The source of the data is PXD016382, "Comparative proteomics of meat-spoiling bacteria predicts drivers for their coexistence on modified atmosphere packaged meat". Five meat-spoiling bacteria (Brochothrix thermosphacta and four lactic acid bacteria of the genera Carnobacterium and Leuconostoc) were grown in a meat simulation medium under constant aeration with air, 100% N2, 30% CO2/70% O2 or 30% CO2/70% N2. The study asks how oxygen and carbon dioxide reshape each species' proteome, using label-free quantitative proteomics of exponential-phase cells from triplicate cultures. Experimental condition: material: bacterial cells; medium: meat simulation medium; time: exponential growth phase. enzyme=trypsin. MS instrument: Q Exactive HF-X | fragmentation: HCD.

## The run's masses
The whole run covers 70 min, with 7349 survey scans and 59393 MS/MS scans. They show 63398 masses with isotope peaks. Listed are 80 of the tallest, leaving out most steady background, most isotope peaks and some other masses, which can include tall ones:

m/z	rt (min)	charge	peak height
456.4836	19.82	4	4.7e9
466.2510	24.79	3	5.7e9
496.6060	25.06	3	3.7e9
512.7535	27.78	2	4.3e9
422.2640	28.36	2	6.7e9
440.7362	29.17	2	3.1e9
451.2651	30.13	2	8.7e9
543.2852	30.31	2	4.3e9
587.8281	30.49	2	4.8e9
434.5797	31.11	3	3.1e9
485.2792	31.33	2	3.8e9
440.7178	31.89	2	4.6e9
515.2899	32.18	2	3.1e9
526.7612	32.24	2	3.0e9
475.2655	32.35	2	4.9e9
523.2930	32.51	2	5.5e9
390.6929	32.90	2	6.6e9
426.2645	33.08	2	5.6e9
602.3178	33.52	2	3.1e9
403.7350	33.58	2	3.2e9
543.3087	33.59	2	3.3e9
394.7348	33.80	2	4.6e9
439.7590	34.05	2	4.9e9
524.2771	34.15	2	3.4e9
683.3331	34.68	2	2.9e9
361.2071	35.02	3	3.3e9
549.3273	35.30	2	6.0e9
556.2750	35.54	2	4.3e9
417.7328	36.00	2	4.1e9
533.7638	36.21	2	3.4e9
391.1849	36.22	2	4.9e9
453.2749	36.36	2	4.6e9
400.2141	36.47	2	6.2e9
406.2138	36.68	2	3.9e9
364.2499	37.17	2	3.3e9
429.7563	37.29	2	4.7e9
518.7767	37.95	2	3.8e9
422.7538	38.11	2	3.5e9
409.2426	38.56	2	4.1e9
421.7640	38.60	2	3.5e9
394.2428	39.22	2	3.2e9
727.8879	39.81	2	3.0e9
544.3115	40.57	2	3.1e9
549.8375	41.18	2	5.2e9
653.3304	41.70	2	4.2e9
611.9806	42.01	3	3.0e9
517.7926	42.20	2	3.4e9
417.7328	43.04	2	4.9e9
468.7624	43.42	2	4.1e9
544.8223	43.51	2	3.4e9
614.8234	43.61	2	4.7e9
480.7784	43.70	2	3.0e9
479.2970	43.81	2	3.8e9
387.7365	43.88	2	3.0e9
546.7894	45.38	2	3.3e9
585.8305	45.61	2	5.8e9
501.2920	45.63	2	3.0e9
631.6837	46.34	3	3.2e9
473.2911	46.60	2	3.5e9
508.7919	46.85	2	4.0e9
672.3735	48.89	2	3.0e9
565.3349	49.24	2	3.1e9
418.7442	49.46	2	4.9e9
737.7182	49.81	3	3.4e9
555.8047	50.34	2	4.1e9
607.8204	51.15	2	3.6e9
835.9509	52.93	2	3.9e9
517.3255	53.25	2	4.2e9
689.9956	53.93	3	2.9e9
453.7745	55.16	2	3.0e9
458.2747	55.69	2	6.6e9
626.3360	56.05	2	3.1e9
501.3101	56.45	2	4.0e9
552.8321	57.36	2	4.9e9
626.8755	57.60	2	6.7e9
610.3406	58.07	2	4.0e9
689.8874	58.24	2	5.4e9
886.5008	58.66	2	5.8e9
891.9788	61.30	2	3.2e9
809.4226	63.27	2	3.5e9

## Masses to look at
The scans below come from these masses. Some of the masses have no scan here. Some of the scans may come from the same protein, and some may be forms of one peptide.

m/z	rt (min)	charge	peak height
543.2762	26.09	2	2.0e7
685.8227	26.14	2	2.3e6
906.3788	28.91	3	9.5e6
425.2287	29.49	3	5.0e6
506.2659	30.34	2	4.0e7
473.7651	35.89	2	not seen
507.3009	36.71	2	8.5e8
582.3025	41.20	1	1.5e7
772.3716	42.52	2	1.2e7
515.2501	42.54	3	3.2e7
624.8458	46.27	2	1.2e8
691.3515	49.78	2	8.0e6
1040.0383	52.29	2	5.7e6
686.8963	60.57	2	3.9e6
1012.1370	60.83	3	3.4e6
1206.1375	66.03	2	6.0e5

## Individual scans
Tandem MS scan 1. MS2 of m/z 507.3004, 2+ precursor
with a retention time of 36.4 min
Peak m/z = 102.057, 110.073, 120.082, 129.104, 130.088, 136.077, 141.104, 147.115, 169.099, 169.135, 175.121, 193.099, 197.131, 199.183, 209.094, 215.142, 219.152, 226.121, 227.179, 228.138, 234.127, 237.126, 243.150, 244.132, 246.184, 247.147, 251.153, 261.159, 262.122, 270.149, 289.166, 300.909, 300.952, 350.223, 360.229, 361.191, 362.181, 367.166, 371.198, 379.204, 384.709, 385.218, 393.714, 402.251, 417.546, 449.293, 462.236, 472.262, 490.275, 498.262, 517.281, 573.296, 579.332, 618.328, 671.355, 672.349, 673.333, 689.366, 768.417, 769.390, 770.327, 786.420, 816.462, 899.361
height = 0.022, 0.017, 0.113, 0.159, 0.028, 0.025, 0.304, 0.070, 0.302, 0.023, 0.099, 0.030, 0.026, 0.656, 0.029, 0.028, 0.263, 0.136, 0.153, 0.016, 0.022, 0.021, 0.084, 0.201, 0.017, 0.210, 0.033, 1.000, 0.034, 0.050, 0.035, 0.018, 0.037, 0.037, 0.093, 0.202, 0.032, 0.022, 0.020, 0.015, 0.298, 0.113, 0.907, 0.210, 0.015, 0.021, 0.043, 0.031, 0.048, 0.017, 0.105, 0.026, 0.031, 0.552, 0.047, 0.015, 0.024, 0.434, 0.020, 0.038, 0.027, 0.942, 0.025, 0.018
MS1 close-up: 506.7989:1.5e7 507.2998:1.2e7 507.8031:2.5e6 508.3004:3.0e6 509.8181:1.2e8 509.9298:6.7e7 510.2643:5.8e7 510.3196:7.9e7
Peaks accounted for: y7 (786.420); y7++ (393.714); a2 (199.183); y5 (618.328); y6 (689.366); int(PA-CO) (141.104); int(PA) (169.099); y7-H2O++ (384.709); y3 (402.251); b2 (227.179); y4 (517.281); y1 (175.121); int(PAT) (270.149); y6-H2O (671.355); y7-NH3 (769.390); y2 (289.166); y7-H2O (768.417); int(PATDI) (498.262); int(IN) (228.138)
Call: IIPATDINR with an M+1 precursor
Estimated probability: 99%
From: Lactoylglutathione lyase (C122C_1655, A0ABM9V7U9)

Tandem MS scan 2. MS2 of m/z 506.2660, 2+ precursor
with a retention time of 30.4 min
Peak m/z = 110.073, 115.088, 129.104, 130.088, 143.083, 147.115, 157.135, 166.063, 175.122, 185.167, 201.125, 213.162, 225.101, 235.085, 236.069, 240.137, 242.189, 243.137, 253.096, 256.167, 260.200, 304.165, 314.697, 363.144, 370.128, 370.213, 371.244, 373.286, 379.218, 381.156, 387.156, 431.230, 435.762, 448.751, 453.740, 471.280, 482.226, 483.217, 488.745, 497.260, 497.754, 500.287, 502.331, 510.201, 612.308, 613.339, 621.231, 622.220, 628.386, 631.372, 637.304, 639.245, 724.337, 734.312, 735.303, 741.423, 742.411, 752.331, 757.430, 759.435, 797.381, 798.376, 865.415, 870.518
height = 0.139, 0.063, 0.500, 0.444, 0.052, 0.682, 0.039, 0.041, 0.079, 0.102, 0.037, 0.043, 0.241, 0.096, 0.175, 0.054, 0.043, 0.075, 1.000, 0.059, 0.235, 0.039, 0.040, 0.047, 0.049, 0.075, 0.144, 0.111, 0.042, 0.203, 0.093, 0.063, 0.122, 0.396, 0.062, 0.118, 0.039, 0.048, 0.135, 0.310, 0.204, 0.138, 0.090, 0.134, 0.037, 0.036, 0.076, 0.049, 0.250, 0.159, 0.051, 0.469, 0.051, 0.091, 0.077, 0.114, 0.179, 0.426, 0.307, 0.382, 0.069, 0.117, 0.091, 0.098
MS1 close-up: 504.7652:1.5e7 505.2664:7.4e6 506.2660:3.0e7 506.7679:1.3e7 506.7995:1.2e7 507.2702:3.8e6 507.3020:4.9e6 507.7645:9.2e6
Peaks accounted for: b2 (253.096); y1 (147.115); y1-H2O (129.104); b5 (639.245); y1-NH3 (130.088); b6 (752.331); y7++ (448.751); y6 (759.435); precursor-H2O++ (497.260); a2 (225.101); y2 (260.200); precursor-NH3++ (497.754); b3 (381.156); y6-NH3 (742.411); y5 (631.372); Imm-H (110.073); b4 (510.201); y6-H2O (741.423); y3 (373.286); b2-H2O (235.085); int(QEE) (387.156); b7 (865.415); b6-H2O (734.312); y4 (502.331); b6-NH3 (735.303); b5-H2O (621.231); int(EL) (243.137); a6 (724.337); b5-NH3 (622.220); b3-H2O (363.144); y2-H2O (242.189)
Call: DHQEELLK
Estimated probability: 99%
From: Lactoylglutathione lyase (C122C_1655, A0ABM9V7U9)

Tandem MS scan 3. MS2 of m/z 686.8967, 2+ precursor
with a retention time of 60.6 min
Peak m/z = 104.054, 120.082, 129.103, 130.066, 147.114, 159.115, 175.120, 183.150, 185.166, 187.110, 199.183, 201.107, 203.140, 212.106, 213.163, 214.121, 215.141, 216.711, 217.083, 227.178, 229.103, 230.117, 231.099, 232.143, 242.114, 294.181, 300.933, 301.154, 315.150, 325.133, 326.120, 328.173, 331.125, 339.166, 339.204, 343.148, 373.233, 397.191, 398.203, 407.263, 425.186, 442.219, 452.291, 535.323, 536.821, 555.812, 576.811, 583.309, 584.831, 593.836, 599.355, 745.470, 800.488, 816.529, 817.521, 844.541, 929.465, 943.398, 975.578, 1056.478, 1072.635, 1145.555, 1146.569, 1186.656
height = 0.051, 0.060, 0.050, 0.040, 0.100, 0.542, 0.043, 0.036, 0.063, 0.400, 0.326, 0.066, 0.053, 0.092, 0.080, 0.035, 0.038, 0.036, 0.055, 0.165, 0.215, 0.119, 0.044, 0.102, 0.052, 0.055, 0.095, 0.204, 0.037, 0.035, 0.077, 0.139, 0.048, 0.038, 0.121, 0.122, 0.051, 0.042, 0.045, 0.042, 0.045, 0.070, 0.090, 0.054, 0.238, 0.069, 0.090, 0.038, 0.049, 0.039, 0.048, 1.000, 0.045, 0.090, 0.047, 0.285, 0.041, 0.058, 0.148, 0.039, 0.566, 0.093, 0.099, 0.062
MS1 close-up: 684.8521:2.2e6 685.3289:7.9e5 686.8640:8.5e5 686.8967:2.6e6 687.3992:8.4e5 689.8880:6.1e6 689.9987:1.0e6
Peaks accounted for: y6 (745.470); y9 (1072.635); a2 (159.115); b2 (187.110); y7 (844.541); y9++ (536.821); int(PM) (229.103); b3 (301.154); y8 (975.578); int(PMV) (328.173); int(NPM) (343.148); int(PLQ) (339.204); y1 (147.114); int(NP) (212.106); int(PLQL) (452.291); int(VNPM) (442.219); int(PM-CO) (201.107); y10 (1186.656); Imm-F (120.082); y2 (294.181); y4 (535.323); y6++ (373.233); Imm-M (104.054); y1-H2O (129.103); b4 (398.203); y3 (407.263); y10++ (593.836); int(VN) (214.121)
Call: SVNPMVPLQLFK
Estimated probability: 99%
From: DHA2 family efflux MFS transporter permease subunit (KIJ12_04590, A0A9Q3SYJ5)

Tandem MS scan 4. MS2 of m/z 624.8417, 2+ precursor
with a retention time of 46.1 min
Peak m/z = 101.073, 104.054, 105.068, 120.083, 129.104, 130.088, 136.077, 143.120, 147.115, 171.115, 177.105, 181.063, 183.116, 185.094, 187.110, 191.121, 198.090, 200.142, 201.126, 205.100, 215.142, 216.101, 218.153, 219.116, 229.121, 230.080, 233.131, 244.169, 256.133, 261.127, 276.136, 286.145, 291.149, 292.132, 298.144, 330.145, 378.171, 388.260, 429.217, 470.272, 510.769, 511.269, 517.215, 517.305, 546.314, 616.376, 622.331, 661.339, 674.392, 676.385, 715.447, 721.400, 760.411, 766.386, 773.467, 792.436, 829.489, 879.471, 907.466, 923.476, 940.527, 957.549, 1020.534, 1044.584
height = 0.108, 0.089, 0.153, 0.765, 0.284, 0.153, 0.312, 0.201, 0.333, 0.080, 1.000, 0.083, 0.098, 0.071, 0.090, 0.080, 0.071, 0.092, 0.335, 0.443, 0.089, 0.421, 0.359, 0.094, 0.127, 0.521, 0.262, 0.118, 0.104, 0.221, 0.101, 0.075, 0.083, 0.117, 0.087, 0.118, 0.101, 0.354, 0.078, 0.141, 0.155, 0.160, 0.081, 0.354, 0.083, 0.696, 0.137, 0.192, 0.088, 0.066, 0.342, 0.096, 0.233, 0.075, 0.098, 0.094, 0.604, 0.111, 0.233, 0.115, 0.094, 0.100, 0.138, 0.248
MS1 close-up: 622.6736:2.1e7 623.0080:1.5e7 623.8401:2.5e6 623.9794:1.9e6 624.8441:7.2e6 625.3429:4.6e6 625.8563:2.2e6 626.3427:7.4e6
Peaks accounted for: a2 (177.105); Imm-F (120.083); y6 (616.376); y8 (829.489); b2 (205.100); int(SQ) (216.101); y2 (218.153); y4 (388.260); y5 (517.305); y7 (715.447); y2-NH3 (201.126); y1 (147.115); y1-H2O (129.104); y10 (1044.584); int(GL-CO) (143.120); y1-NH3 (130.088); y9-H2O++ (470.272); int(VE) (229.121); int(SQN) (330.145); b3 (292.132); Imm-Q (101.073); y9 (957.549); y9-NH3 (940.527); y2-H2O (200.142); b5-NH3 (517.215); int(GL) (171.115); int(SQNV) (429.217); int(VEG) (286.145); int(SQ-H2O) (198.090)
Call: GFSQNVVEGLAK
Estimated probability: 99%
From: Ornithine carbamoyltransferase (C122C_0379, A0ABM9V3G2)
Probably mixed in: DNIDAVMTAATK/2 at m/z 625.32, with b2 (230.080); y6 (622.331); y7 (721.400); y8 (792.436); y9 (907.466)

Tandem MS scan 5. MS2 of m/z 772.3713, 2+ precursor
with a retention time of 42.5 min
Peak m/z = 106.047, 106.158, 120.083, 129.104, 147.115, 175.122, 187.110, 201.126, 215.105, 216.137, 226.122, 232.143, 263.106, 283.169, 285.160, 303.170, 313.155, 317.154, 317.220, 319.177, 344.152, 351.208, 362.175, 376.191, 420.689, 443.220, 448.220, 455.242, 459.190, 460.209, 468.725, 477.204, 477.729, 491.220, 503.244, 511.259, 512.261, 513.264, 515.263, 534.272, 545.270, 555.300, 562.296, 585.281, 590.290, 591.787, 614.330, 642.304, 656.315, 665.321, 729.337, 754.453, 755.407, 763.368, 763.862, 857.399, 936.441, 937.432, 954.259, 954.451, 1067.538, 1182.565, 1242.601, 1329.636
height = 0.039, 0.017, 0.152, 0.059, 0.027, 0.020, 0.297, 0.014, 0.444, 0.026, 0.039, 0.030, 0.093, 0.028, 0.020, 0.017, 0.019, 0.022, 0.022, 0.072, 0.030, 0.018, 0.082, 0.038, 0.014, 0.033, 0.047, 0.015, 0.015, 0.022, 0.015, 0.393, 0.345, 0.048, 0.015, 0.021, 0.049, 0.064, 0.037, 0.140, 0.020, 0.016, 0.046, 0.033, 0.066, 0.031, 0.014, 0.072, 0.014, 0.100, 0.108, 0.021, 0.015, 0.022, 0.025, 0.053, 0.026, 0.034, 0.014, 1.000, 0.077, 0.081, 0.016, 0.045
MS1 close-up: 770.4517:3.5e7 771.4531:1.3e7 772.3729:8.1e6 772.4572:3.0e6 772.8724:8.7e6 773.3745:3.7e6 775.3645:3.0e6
Peaks accounted for: y9 (954.451); b2 (215.105); b4 (477.204); y9++ (477.729); a2 (187.110); Imm-F (120.083); y10++ (534.272); y7 (729.337); y12++ (665.321); int(FD) (263.106); b3 (362.175); y11 (1182.565); y10 (1067.538); y6 (642.304); y3 (319.177); b5 (590.290); y8 (857.399); y4 (448.220); a5 (562.296); y12 (1329.636); int(PQ) (226.122); int(FDL) (376.191); y9-NH3 (937.432); y5 (585.281); y11++ (591.787); y2 (232.143); y9-H2O (936.441); precursor-NH3++ (763.862); precursor-H2O++ (763.368); y1 (175.122); int(PQS) (313.155); b4-H2O (459.190); y9-H2O++ (468.725); y8-NH3++ (420.689); y12-H2O++ (656.315)
Call: DVFDLPQSGHESGR
Estimated probability: 99%
From: Lactoylglutathione lyase (C122C_1655, A0ABM9V7U9)

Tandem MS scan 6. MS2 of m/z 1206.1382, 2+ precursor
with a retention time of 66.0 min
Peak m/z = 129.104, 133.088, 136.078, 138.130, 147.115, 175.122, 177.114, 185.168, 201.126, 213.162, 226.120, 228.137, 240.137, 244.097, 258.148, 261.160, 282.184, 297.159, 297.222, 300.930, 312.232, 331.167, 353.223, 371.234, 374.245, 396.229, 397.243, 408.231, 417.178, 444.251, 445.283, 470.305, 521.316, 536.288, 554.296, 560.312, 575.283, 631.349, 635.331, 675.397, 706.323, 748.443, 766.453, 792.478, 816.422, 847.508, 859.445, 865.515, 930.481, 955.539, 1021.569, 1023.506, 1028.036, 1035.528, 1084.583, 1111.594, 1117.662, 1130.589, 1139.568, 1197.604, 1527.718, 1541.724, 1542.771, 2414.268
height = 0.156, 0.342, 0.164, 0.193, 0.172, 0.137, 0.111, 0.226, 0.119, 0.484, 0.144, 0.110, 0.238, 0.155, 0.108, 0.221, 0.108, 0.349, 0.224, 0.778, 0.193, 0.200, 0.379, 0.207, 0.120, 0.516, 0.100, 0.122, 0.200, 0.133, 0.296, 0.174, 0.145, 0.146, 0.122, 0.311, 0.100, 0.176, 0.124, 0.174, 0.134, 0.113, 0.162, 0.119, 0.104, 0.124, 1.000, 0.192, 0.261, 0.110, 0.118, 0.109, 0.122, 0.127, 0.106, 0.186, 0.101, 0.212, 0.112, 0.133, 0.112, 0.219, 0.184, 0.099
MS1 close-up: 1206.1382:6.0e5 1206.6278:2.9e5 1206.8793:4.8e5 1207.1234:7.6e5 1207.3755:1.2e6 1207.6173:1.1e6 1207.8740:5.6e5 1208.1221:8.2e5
Peaks accounted for: nothing assigned
Call: none found

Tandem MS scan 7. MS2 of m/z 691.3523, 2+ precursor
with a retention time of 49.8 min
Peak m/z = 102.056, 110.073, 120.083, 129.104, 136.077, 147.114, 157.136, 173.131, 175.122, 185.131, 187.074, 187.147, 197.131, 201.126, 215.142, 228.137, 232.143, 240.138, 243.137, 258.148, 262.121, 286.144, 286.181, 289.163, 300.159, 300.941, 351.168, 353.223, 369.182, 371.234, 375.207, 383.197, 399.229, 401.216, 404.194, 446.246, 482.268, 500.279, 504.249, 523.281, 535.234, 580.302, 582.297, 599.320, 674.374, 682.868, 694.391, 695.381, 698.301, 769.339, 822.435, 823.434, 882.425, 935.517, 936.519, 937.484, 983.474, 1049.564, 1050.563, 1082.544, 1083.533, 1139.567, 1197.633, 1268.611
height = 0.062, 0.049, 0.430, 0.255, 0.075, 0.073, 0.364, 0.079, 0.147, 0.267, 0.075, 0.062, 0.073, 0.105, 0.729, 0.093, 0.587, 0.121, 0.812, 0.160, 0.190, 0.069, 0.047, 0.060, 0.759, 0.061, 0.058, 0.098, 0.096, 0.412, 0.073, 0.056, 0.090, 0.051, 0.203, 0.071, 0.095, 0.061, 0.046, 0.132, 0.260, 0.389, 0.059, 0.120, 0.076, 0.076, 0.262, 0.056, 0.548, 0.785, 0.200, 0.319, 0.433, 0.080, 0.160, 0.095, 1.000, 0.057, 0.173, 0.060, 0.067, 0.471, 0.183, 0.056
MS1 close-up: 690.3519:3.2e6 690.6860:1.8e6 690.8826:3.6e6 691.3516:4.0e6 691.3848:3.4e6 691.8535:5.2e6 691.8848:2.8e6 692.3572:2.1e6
Peaks accounted for: y9 (983.474); b2 (243.137); y7 (769.339); b3 (300.159); a2 (215.142); y2 (232.143); y6 (698.301); y11 (1139.567); y8 (882.425); a4 (371.234); y5 (535.234); y4 (404.194); int(GVT) (258.148); y1 (175.122); int(GVT-H2O) (240.138); int(VT) (201.126); b5-H2O (482.268); b4 (399.229); int(VT-CO) (173.131); int(EG) (187.074); Imm-Y (136.077); int(EGV) (286.144); Imm-E (102.056); b5 (500.279); y10 (1082.544); y12 (1268.611); int(TLA) (286.181)
Call: LEGVTLAYMGDGR
Estimated probability: 99%
From: Ornithine carbamoyltransferase (C122C_0379, A0ABM9V3G2)
Probably mixed in: AIFNLEIGPHNR/2 at m/z 690.88, with b2 (185.131); y2 (289.163); b4 (446.246); y4 (523.281); y5 (580.302); y7 (822.435); y8 (935.517); y9 (1049.564)

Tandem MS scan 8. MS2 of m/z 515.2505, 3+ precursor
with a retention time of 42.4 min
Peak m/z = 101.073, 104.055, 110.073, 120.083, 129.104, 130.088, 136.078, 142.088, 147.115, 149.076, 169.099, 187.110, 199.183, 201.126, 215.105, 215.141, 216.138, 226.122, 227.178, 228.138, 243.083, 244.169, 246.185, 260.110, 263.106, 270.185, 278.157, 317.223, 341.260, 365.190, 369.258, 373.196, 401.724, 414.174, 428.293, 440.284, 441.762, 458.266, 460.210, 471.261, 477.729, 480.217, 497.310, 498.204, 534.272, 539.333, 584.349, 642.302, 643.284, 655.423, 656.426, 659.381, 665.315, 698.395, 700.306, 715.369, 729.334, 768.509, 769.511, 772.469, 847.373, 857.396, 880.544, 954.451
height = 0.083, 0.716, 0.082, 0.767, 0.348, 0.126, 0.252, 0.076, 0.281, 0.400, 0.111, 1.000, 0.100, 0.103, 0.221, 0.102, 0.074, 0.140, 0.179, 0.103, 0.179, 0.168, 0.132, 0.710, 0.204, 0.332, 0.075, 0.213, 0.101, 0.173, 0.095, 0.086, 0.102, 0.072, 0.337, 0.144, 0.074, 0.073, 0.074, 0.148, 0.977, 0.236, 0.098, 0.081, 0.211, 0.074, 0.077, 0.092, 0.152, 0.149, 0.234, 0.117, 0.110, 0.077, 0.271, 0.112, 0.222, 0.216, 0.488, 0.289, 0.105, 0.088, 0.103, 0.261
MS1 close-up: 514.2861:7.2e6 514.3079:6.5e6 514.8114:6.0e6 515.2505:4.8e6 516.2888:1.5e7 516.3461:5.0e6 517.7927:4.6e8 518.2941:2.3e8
The same neutral mass as scan 5, in a different charge state and at about the same time. Shared peaks include that scan's b2, y6, y7, y8, y9, y9++, y10++ and y12++.
Peaks accounted for: a2 (187.110); y9++ (477.729); Imm-F (120.083); y9 (954.451); y7 (729.334); b2 (215.105); y10++ (534.272); y12++ (665.315); y6 (642.302); y8 (857.396); Imm-Q (101.073); Imm-H (110.073)
Call: DVFDLPQSGHESGR
Estimated probability: 90%
From: Lactoylglutathione lyase (C122C_1655, A0ABM9V7U9)
Probably mixed in: MQIVQPALK/2 at m/z 514.31, with y1 (147.115); b2 (260.110); b3 (373.196); y4 (428.293); y6 (655.423); y7 (768.509)

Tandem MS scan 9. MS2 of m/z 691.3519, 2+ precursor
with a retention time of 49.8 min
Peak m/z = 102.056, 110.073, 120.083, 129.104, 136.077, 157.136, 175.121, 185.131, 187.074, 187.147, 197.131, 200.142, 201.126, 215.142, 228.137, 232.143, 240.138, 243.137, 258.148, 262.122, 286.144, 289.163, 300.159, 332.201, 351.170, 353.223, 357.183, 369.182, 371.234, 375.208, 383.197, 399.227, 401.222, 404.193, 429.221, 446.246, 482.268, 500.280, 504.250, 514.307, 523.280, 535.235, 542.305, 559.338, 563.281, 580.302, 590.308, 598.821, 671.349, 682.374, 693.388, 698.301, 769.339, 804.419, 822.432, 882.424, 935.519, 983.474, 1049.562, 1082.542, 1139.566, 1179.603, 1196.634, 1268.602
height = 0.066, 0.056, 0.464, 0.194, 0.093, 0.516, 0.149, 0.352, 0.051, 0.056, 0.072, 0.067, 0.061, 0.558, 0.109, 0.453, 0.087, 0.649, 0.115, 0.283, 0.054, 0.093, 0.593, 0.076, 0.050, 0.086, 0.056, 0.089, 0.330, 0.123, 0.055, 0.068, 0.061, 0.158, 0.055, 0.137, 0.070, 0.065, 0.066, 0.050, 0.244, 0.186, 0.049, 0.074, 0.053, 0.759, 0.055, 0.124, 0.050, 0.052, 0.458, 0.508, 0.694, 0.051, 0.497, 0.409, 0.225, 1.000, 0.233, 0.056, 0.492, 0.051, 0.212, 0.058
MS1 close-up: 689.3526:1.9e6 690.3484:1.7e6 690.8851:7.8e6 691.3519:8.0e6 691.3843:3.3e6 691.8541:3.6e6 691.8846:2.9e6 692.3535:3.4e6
The same precursor as scan 7 and at about the same time. The peaks in common include scan 7's y5, y6, y7, y8, y9, y10, y11 and y12.
Peaks accounted for: y9 (983.474); y7 (769.339); b2 (243.137); b3 (300.159); a2 (215.142); y6 (698.301); y11 (1139.566); y2 (232.143); y8 (882.424); a4 (371.234); y5 (535.235); y4 (404.193); y1 (175.121); int(GVT) (258.148); Imm-Y (136.077); int(GVT-H2O) (240.138); b5-H2O (482.268); b4 (399.227); Imm-E (102.056); b5 (500.280); int(VT) (201.126); y12 (1268.602); y10 (1082.542); int(EGV) (286.144); int(EG) (187.074)
Call: LEGVTLAYMGDGR
Estimated probability: 99%
From: Ornithine carbamoyltransferase (C122C_0379, A0ABM9V3G2)
Probably mixed in: AIFNLEIGPHNR/2 at m/z 690.88, with b2 (185.131); y2 (289.163); b3 (332.201); b4 (446.246); y4 (523.280); y5 (580.302); y6 (693.388); y7 (822.432); y8 (935.519); y9 (1049.562); y10 (1196.634)

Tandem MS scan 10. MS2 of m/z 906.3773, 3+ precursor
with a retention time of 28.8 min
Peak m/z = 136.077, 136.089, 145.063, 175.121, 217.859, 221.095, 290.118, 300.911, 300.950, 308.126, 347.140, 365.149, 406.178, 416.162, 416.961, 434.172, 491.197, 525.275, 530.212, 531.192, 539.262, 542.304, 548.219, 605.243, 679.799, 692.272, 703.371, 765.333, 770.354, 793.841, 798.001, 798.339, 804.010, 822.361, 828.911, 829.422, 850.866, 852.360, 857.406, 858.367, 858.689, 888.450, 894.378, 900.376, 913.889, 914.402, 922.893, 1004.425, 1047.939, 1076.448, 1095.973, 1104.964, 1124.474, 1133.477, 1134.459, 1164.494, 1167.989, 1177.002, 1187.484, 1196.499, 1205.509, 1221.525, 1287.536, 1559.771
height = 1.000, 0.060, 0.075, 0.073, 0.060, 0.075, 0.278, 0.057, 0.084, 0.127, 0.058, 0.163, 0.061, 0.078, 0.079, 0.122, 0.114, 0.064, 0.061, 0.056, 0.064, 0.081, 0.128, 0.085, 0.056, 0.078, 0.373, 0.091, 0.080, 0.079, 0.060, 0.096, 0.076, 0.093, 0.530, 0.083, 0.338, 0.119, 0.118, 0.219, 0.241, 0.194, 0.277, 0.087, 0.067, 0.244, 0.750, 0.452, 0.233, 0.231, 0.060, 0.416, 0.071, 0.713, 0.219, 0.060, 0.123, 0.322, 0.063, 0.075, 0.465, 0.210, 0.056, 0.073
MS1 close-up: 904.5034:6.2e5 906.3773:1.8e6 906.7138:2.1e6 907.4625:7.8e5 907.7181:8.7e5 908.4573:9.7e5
Peaks accounted for: nothing assigned
Call: unidentified

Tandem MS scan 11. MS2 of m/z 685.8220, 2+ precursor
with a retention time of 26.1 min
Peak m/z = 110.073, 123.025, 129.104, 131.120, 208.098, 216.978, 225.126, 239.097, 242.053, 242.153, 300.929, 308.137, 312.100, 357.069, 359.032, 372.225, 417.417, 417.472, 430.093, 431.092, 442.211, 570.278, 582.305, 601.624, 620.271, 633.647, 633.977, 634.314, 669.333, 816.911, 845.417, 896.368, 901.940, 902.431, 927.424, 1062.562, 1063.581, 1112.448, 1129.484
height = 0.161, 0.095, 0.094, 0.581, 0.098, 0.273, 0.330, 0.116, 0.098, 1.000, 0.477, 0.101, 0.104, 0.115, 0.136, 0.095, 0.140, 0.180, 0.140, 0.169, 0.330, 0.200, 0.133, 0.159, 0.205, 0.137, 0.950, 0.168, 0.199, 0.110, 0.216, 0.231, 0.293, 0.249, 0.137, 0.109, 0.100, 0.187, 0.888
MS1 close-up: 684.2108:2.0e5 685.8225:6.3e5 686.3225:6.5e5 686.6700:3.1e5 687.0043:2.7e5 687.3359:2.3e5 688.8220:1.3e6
Peaks accounted for: b2 (242.153); y10 (1129.484); b2-NH3 (225.126); y4 (442.211); y11-H2O++ (620.271); y5 (570.278); y6 (669.333); y10-NH3 (1112.448); Imm-H (110.073); y8 (927.424)
Call: IQSDEEVQHANT
Estimated probability: 85%
From: ABC transporter ATP-binding protein (C122C_1154, A0A9Q3XU06)

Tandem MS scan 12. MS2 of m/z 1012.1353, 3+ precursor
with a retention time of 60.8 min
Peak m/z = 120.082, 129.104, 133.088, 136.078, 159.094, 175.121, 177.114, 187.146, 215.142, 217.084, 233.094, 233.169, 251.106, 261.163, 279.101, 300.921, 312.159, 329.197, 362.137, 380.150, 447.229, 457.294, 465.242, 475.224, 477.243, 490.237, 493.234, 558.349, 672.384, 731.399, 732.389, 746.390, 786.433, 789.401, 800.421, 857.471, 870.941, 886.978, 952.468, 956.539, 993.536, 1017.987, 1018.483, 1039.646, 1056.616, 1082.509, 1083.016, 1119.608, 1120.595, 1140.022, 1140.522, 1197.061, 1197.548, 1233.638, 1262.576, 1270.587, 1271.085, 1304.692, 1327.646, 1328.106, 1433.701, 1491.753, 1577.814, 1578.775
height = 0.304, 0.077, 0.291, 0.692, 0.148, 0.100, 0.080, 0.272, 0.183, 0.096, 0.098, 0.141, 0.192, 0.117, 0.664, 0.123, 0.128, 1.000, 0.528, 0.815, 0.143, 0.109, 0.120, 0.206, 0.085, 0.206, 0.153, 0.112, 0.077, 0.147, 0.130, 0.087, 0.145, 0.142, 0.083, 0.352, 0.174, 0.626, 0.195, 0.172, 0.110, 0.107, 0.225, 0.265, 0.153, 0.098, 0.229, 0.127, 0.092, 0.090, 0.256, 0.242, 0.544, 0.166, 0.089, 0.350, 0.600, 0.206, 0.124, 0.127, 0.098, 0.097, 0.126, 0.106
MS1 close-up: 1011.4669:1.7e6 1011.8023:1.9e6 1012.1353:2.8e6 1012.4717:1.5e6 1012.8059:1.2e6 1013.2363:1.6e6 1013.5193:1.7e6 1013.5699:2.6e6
Peaks accounted for: y3 (329.197); b3 (380.150); Imm-Y (136.078); b2 (279.101); y21++ isotope (1271.085); b3-H2O (362.137); y8 (857.471); y21++ (1270.587); Imm-F (120.082); int(TL-CO) (187.146); y19++ isotope (1140.522); y20++ (1197.061); y18++ isotope (1083.016); y17++ isotope (1018.483); int(LFND) (490.237); b4-H2O (475.224); y12 (1304.692); y16++ (952.468); a2 (251.106); int(TL) (215.142); y15++ (870.941); y9 (956.539); y11 (1233.638); b4 (493.234); Imm-W (159.094); y7 (786.433); y14++ (789.401); int(LF-CO) (233.169); y10 (1119.608); y14 (1577.814); a4 (465.242); int(LF) (261.163); y5 (558.349); y4 (457.294); y17++ (1017.987); y1 (175.121); y18++ (1082.509); int(DT) (217.084); y19++ (1140.022); int(DTLF) (477.243); y6 (672.384)
Call: YDTLFNDEMYYSWANYVANNTKPGR with an M+2 precursor
Estimated probability: 70%
Close rivals: YDTLFN[+0.9840]DEMYYSWANYVANNTKPGR with an M+1 precursor, 30%
Either deamidation, or the instrument picked a heavier isotope.
From: FIG145533: Methyltransferase (C122C_0993, A0ABM9V4X2)

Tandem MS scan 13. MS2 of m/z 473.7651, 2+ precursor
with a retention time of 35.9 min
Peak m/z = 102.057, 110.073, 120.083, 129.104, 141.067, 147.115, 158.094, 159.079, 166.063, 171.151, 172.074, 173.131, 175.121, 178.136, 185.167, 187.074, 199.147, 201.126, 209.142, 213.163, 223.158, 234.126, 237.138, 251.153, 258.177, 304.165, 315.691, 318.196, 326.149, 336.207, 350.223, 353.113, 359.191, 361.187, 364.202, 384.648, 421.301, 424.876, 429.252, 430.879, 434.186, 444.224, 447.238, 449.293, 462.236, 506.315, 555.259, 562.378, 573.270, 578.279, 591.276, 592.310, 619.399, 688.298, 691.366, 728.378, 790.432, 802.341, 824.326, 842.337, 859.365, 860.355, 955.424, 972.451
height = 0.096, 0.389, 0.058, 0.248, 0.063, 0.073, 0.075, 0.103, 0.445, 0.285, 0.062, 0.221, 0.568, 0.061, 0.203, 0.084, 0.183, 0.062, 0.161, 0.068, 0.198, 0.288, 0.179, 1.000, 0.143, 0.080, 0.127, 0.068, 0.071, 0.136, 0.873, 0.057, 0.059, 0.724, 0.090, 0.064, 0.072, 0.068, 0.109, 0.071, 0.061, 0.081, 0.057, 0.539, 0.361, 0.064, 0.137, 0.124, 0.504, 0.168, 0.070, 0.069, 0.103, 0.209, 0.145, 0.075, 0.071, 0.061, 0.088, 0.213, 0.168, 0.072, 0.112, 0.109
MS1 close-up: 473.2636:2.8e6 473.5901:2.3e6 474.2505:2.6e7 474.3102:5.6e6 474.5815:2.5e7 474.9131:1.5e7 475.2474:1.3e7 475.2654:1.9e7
Peaks accounted for: nothing assigned
Call: no peptide assigned

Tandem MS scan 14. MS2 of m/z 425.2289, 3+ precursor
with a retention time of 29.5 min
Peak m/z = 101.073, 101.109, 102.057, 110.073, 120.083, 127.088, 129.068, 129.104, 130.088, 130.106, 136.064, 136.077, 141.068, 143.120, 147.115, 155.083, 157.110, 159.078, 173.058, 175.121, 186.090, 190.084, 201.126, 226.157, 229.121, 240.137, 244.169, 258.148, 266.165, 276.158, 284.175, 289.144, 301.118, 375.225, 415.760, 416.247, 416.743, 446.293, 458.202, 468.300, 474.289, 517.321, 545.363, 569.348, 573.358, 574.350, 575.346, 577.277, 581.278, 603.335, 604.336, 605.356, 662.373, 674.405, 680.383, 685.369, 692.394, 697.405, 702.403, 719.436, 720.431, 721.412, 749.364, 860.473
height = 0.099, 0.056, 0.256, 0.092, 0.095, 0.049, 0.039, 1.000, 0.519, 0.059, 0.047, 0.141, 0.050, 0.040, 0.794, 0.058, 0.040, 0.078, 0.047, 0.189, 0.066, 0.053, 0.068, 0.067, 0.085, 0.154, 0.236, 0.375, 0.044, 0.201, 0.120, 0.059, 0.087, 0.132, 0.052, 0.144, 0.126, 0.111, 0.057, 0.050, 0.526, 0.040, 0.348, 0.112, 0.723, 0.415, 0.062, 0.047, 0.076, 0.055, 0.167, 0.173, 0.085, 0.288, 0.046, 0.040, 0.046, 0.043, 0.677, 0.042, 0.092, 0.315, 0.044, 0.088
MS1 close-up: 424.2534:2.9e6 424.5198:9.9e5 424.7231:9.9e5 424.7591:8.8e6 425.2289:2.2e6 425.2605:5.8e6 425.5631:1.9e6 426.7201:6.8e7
Peaks accounted for: y1-H2O (129.104); y1 (147.115); y1-NH3 (130.088); a3 (258.148); Imm-Y (136.077); y2 (284.175); y5 (569.348); Imm-Q (101.073); Imm-H (110.073); y7 (860.473); int(DGQ) (301.118); b2 (229.121); a2 (201.126); y1-H2O isotope (130.106); Imm-K (101.109); y4 (468.300); y6-NH3 (680.383); y2-H2O (266.165); y6 (697.405)
Call: IDGQYQTAIHK
Estimated probability: 99%
From: ABC transporter ATP-binding protein (KIJ12_05925, A0A9Q3XT24)

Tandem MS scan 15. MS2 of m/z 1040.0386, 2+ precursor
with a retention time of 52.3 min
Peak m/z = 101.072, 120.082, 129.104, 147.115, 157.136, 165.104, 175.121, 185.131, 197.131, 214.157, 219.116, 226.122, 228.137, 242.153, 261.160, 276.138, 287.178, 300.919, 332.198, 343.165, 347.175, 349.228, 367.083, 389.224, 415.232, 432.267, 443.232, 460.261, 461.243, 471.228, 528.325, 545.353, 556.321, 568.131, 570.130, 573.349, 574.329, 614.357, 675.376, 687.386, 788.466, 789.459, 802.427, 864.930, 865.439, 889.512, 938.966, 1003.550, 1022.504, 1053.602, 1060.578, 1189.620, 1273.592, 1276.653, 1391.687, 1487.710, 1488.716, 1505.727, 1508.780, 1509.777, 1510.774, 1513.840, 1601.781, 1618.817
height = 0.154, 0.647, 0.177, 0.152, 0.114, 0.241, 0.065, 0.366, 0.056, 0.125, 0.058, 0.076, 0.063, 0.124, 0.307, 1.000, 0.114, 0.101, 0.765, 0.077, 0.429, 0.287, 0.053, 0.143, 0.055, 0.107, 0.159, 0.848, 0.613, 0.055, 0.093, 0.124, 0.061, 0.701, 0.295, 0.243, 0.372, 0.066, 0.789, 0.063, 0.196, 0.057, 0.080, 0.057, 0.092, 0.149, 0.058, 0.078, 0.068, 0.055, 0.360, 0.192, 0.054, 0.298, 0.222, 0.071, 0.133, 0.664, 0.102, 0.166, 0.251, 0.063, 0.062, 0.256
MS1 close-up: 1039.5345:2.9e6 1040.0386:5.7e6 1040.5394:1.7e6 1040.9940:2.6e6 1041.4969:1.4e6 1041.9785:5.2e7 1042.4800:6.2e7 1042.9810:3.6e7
Peaks accounted for: int(FQ) (276.138); b4 (460.261); y6 (675.376); b3 (332.198); y14 (1505.727); Imm-F (120.082); y4 (461.243); int(AFQ) (347.175); y5 (574.329); b2 (185.131); y10 (1060.578); y2 (261.160); y12 (1276.653); y15 (1618.817); b5 (573.349); y13 (1391.687); y7 (788.466); y11 (1189.620); y1-H2O (129.104); b4-NH3 (443.232); Imm-Q (101.072); y1 (147.115); y8 (889.512); int(FQI) (389.224); y14-NH3 (1488.716); int(QI-CO) (214.157); int(QI) (242.153); a5 (545.353); a2 (157.136); a4 (432.267); y16-H2O++ isotope (865.439); b7 (802.427); y9 (1003.550); int(IND) (343.165); b14-NH3 (1487.710); int(IN) (228.137); b6 (687.386); y15-NH3 (1601.781); b5-NH3 (556.321); y17-NH3++ (938.966); int(AF) (219.116); y16-H2O++ (864.930); int(QIND) (471.228); b12-NH3 (1273.592)
Call: IAFQINDSEGNTITLEANK with an M+1 precursor
Estimated probability: 99%
From: Lactoylglutathione lyase (C122C_1655, A0ABM9V7U9)

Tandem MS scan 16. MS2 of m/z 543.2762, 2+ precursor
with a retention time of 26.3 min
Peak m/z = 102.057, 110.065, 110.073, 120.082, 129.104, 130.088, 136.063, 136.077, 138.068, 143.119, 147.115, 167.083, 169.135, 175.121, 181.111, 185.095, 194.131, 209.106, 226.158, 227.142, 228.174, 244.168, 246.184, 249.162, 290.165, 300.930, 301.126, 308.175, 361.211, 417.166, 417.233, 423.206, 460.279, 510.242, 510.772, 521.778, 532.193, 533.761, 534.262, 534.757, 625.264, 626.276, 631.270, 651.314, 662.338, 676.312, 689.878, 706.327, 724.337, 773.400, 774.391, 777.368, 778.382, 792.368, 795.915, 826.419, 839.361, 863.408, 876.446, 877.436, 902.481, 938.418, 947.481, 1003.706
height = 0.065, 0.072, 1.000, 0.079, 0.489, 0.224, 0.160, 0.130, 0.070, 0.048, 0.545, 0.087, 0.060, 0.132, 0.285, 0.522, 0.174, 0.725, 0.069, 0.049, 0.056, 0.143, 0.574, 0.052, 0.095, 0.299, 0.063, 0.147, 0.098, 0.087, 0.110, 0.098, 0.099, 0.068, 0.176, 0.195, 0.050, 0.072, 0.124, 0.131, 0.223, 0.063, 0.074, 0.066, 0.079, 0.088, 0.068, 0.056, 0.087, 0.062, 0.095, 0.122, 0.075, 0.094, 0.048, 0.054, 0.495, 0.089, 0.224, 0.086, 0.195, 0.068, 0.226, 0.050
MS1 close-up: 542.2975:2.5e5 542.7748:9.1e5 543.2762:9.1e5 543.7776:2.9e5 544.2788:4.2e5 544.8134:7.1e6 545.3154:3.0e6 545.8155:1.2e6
Peaks accounted for: Imm-H (110.073); b2 (209.106); y2 (246.184); y1 (147.115); b8 (839.361); y1-H2O (129.104); a2 (181.111); y9 (947.481); y1-NH3 (130.088); y8 (876.446); b6 (625.264); b3 (308.175); precursor-NH3++ (534.262); y7 (777.368); y4 (460.279); b4 (423.206); y3 (361.211); b3-H2O (290.165); int(VDSD) (417.166); b7 (724.337); y6 (662.338); precursor-H2O++ (533.761); b5 (510.242); b9 (938.418); y2-H2O (228.174); b7-H2O (706.327)
Call: HAVDSDVDVK with an M+1 precursor
Estimated probability: 99%
From: FIG145533: Methyltransferase (C122C_0993, A0ABM9V4X2)

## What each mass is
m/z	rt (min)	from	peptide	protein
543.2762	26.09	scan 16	HAVDSDVDVK with an M+1 precursor	FIG145533: Methyltransferase (A0ABM9V4X2)
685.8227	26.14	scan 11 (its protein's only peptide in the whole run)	IQSDEEVQHANT	ABC transporter ATP-binding protein (A0A9Q3XU06) (rests on one peptide)
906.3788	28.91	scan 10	no label	-
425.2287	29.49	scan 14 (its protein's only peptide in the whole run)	IDGQYQTAIHK	ABC transporter ATP-binding protein (A0A9Q3XT24) (rests on one peptide)
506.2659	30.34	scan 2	DHQEELLK	Lactoylglutathione lyase (A0ABM9V7U9)
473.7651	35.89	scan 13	no label	-
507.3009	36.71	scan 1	IIPATDINR with an M+1 precursor	Lactoylglutathione lyase (A0ABM9V7U9)
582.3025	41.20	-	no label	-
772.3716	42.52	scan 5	DVFDLPQSGHESGR	Lactoylglutathione lyase (A0ABM9V7U9)
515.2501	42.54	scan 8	DVFDLPQSGHESGR	Lactoylglutathione lyase (A0ABM9V7U9)
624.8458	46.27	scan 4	GFSQNVVEGLAK	Ornithine carbamoyltransferase (A0ABM9V3G2)
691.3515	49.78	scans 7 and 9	LEGVTLAYMGDGR	Ornithine carbamoyltransferase (A0ABM9V3G2)
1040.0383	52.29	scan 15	IAFQINDSEGNTITLEANK with an M+1 precursor	Lactoylglutathione lyase (A0ABM9V7U9)
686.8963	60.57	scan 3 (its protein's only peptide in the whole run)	SVNPMVPLQLFK	DHA2 family efflux MFS transporter permease subunit (A0A9Q3SYJ5) (rests on one peptide)
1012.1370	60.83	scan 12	YDTLFNDEMYYSWANYVANNTKPGR with an M+2 precursor (uncertain)	FIG145533: Methyltransferase (A0ABM9V4X2)
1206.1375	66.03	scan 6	no label	-

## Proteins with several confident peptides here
- Scans 1, 2, 5, 8 and 15: 4 peptides of Lactoylglutathione lyase (C122C_1655, A0ABM9V7U9). These scans cover residues 10-18, 25-38, 64-71 and 92-110 of its 110 residues.
- Scans 4, 7 and 9: 2 peptides of Ornithine carbamoyltransferase (C122C_0379, A0ABM9V3G2). These scans cover residues 109-120 and 153-165 of its 337 residues.
- Scans 12 and 16: 2 peptides of FIG145533: Methyltransferase (C122C_0993, A0ABM9V4X2). These scans cover residues 36-60 and 98-107 of its 271 residues.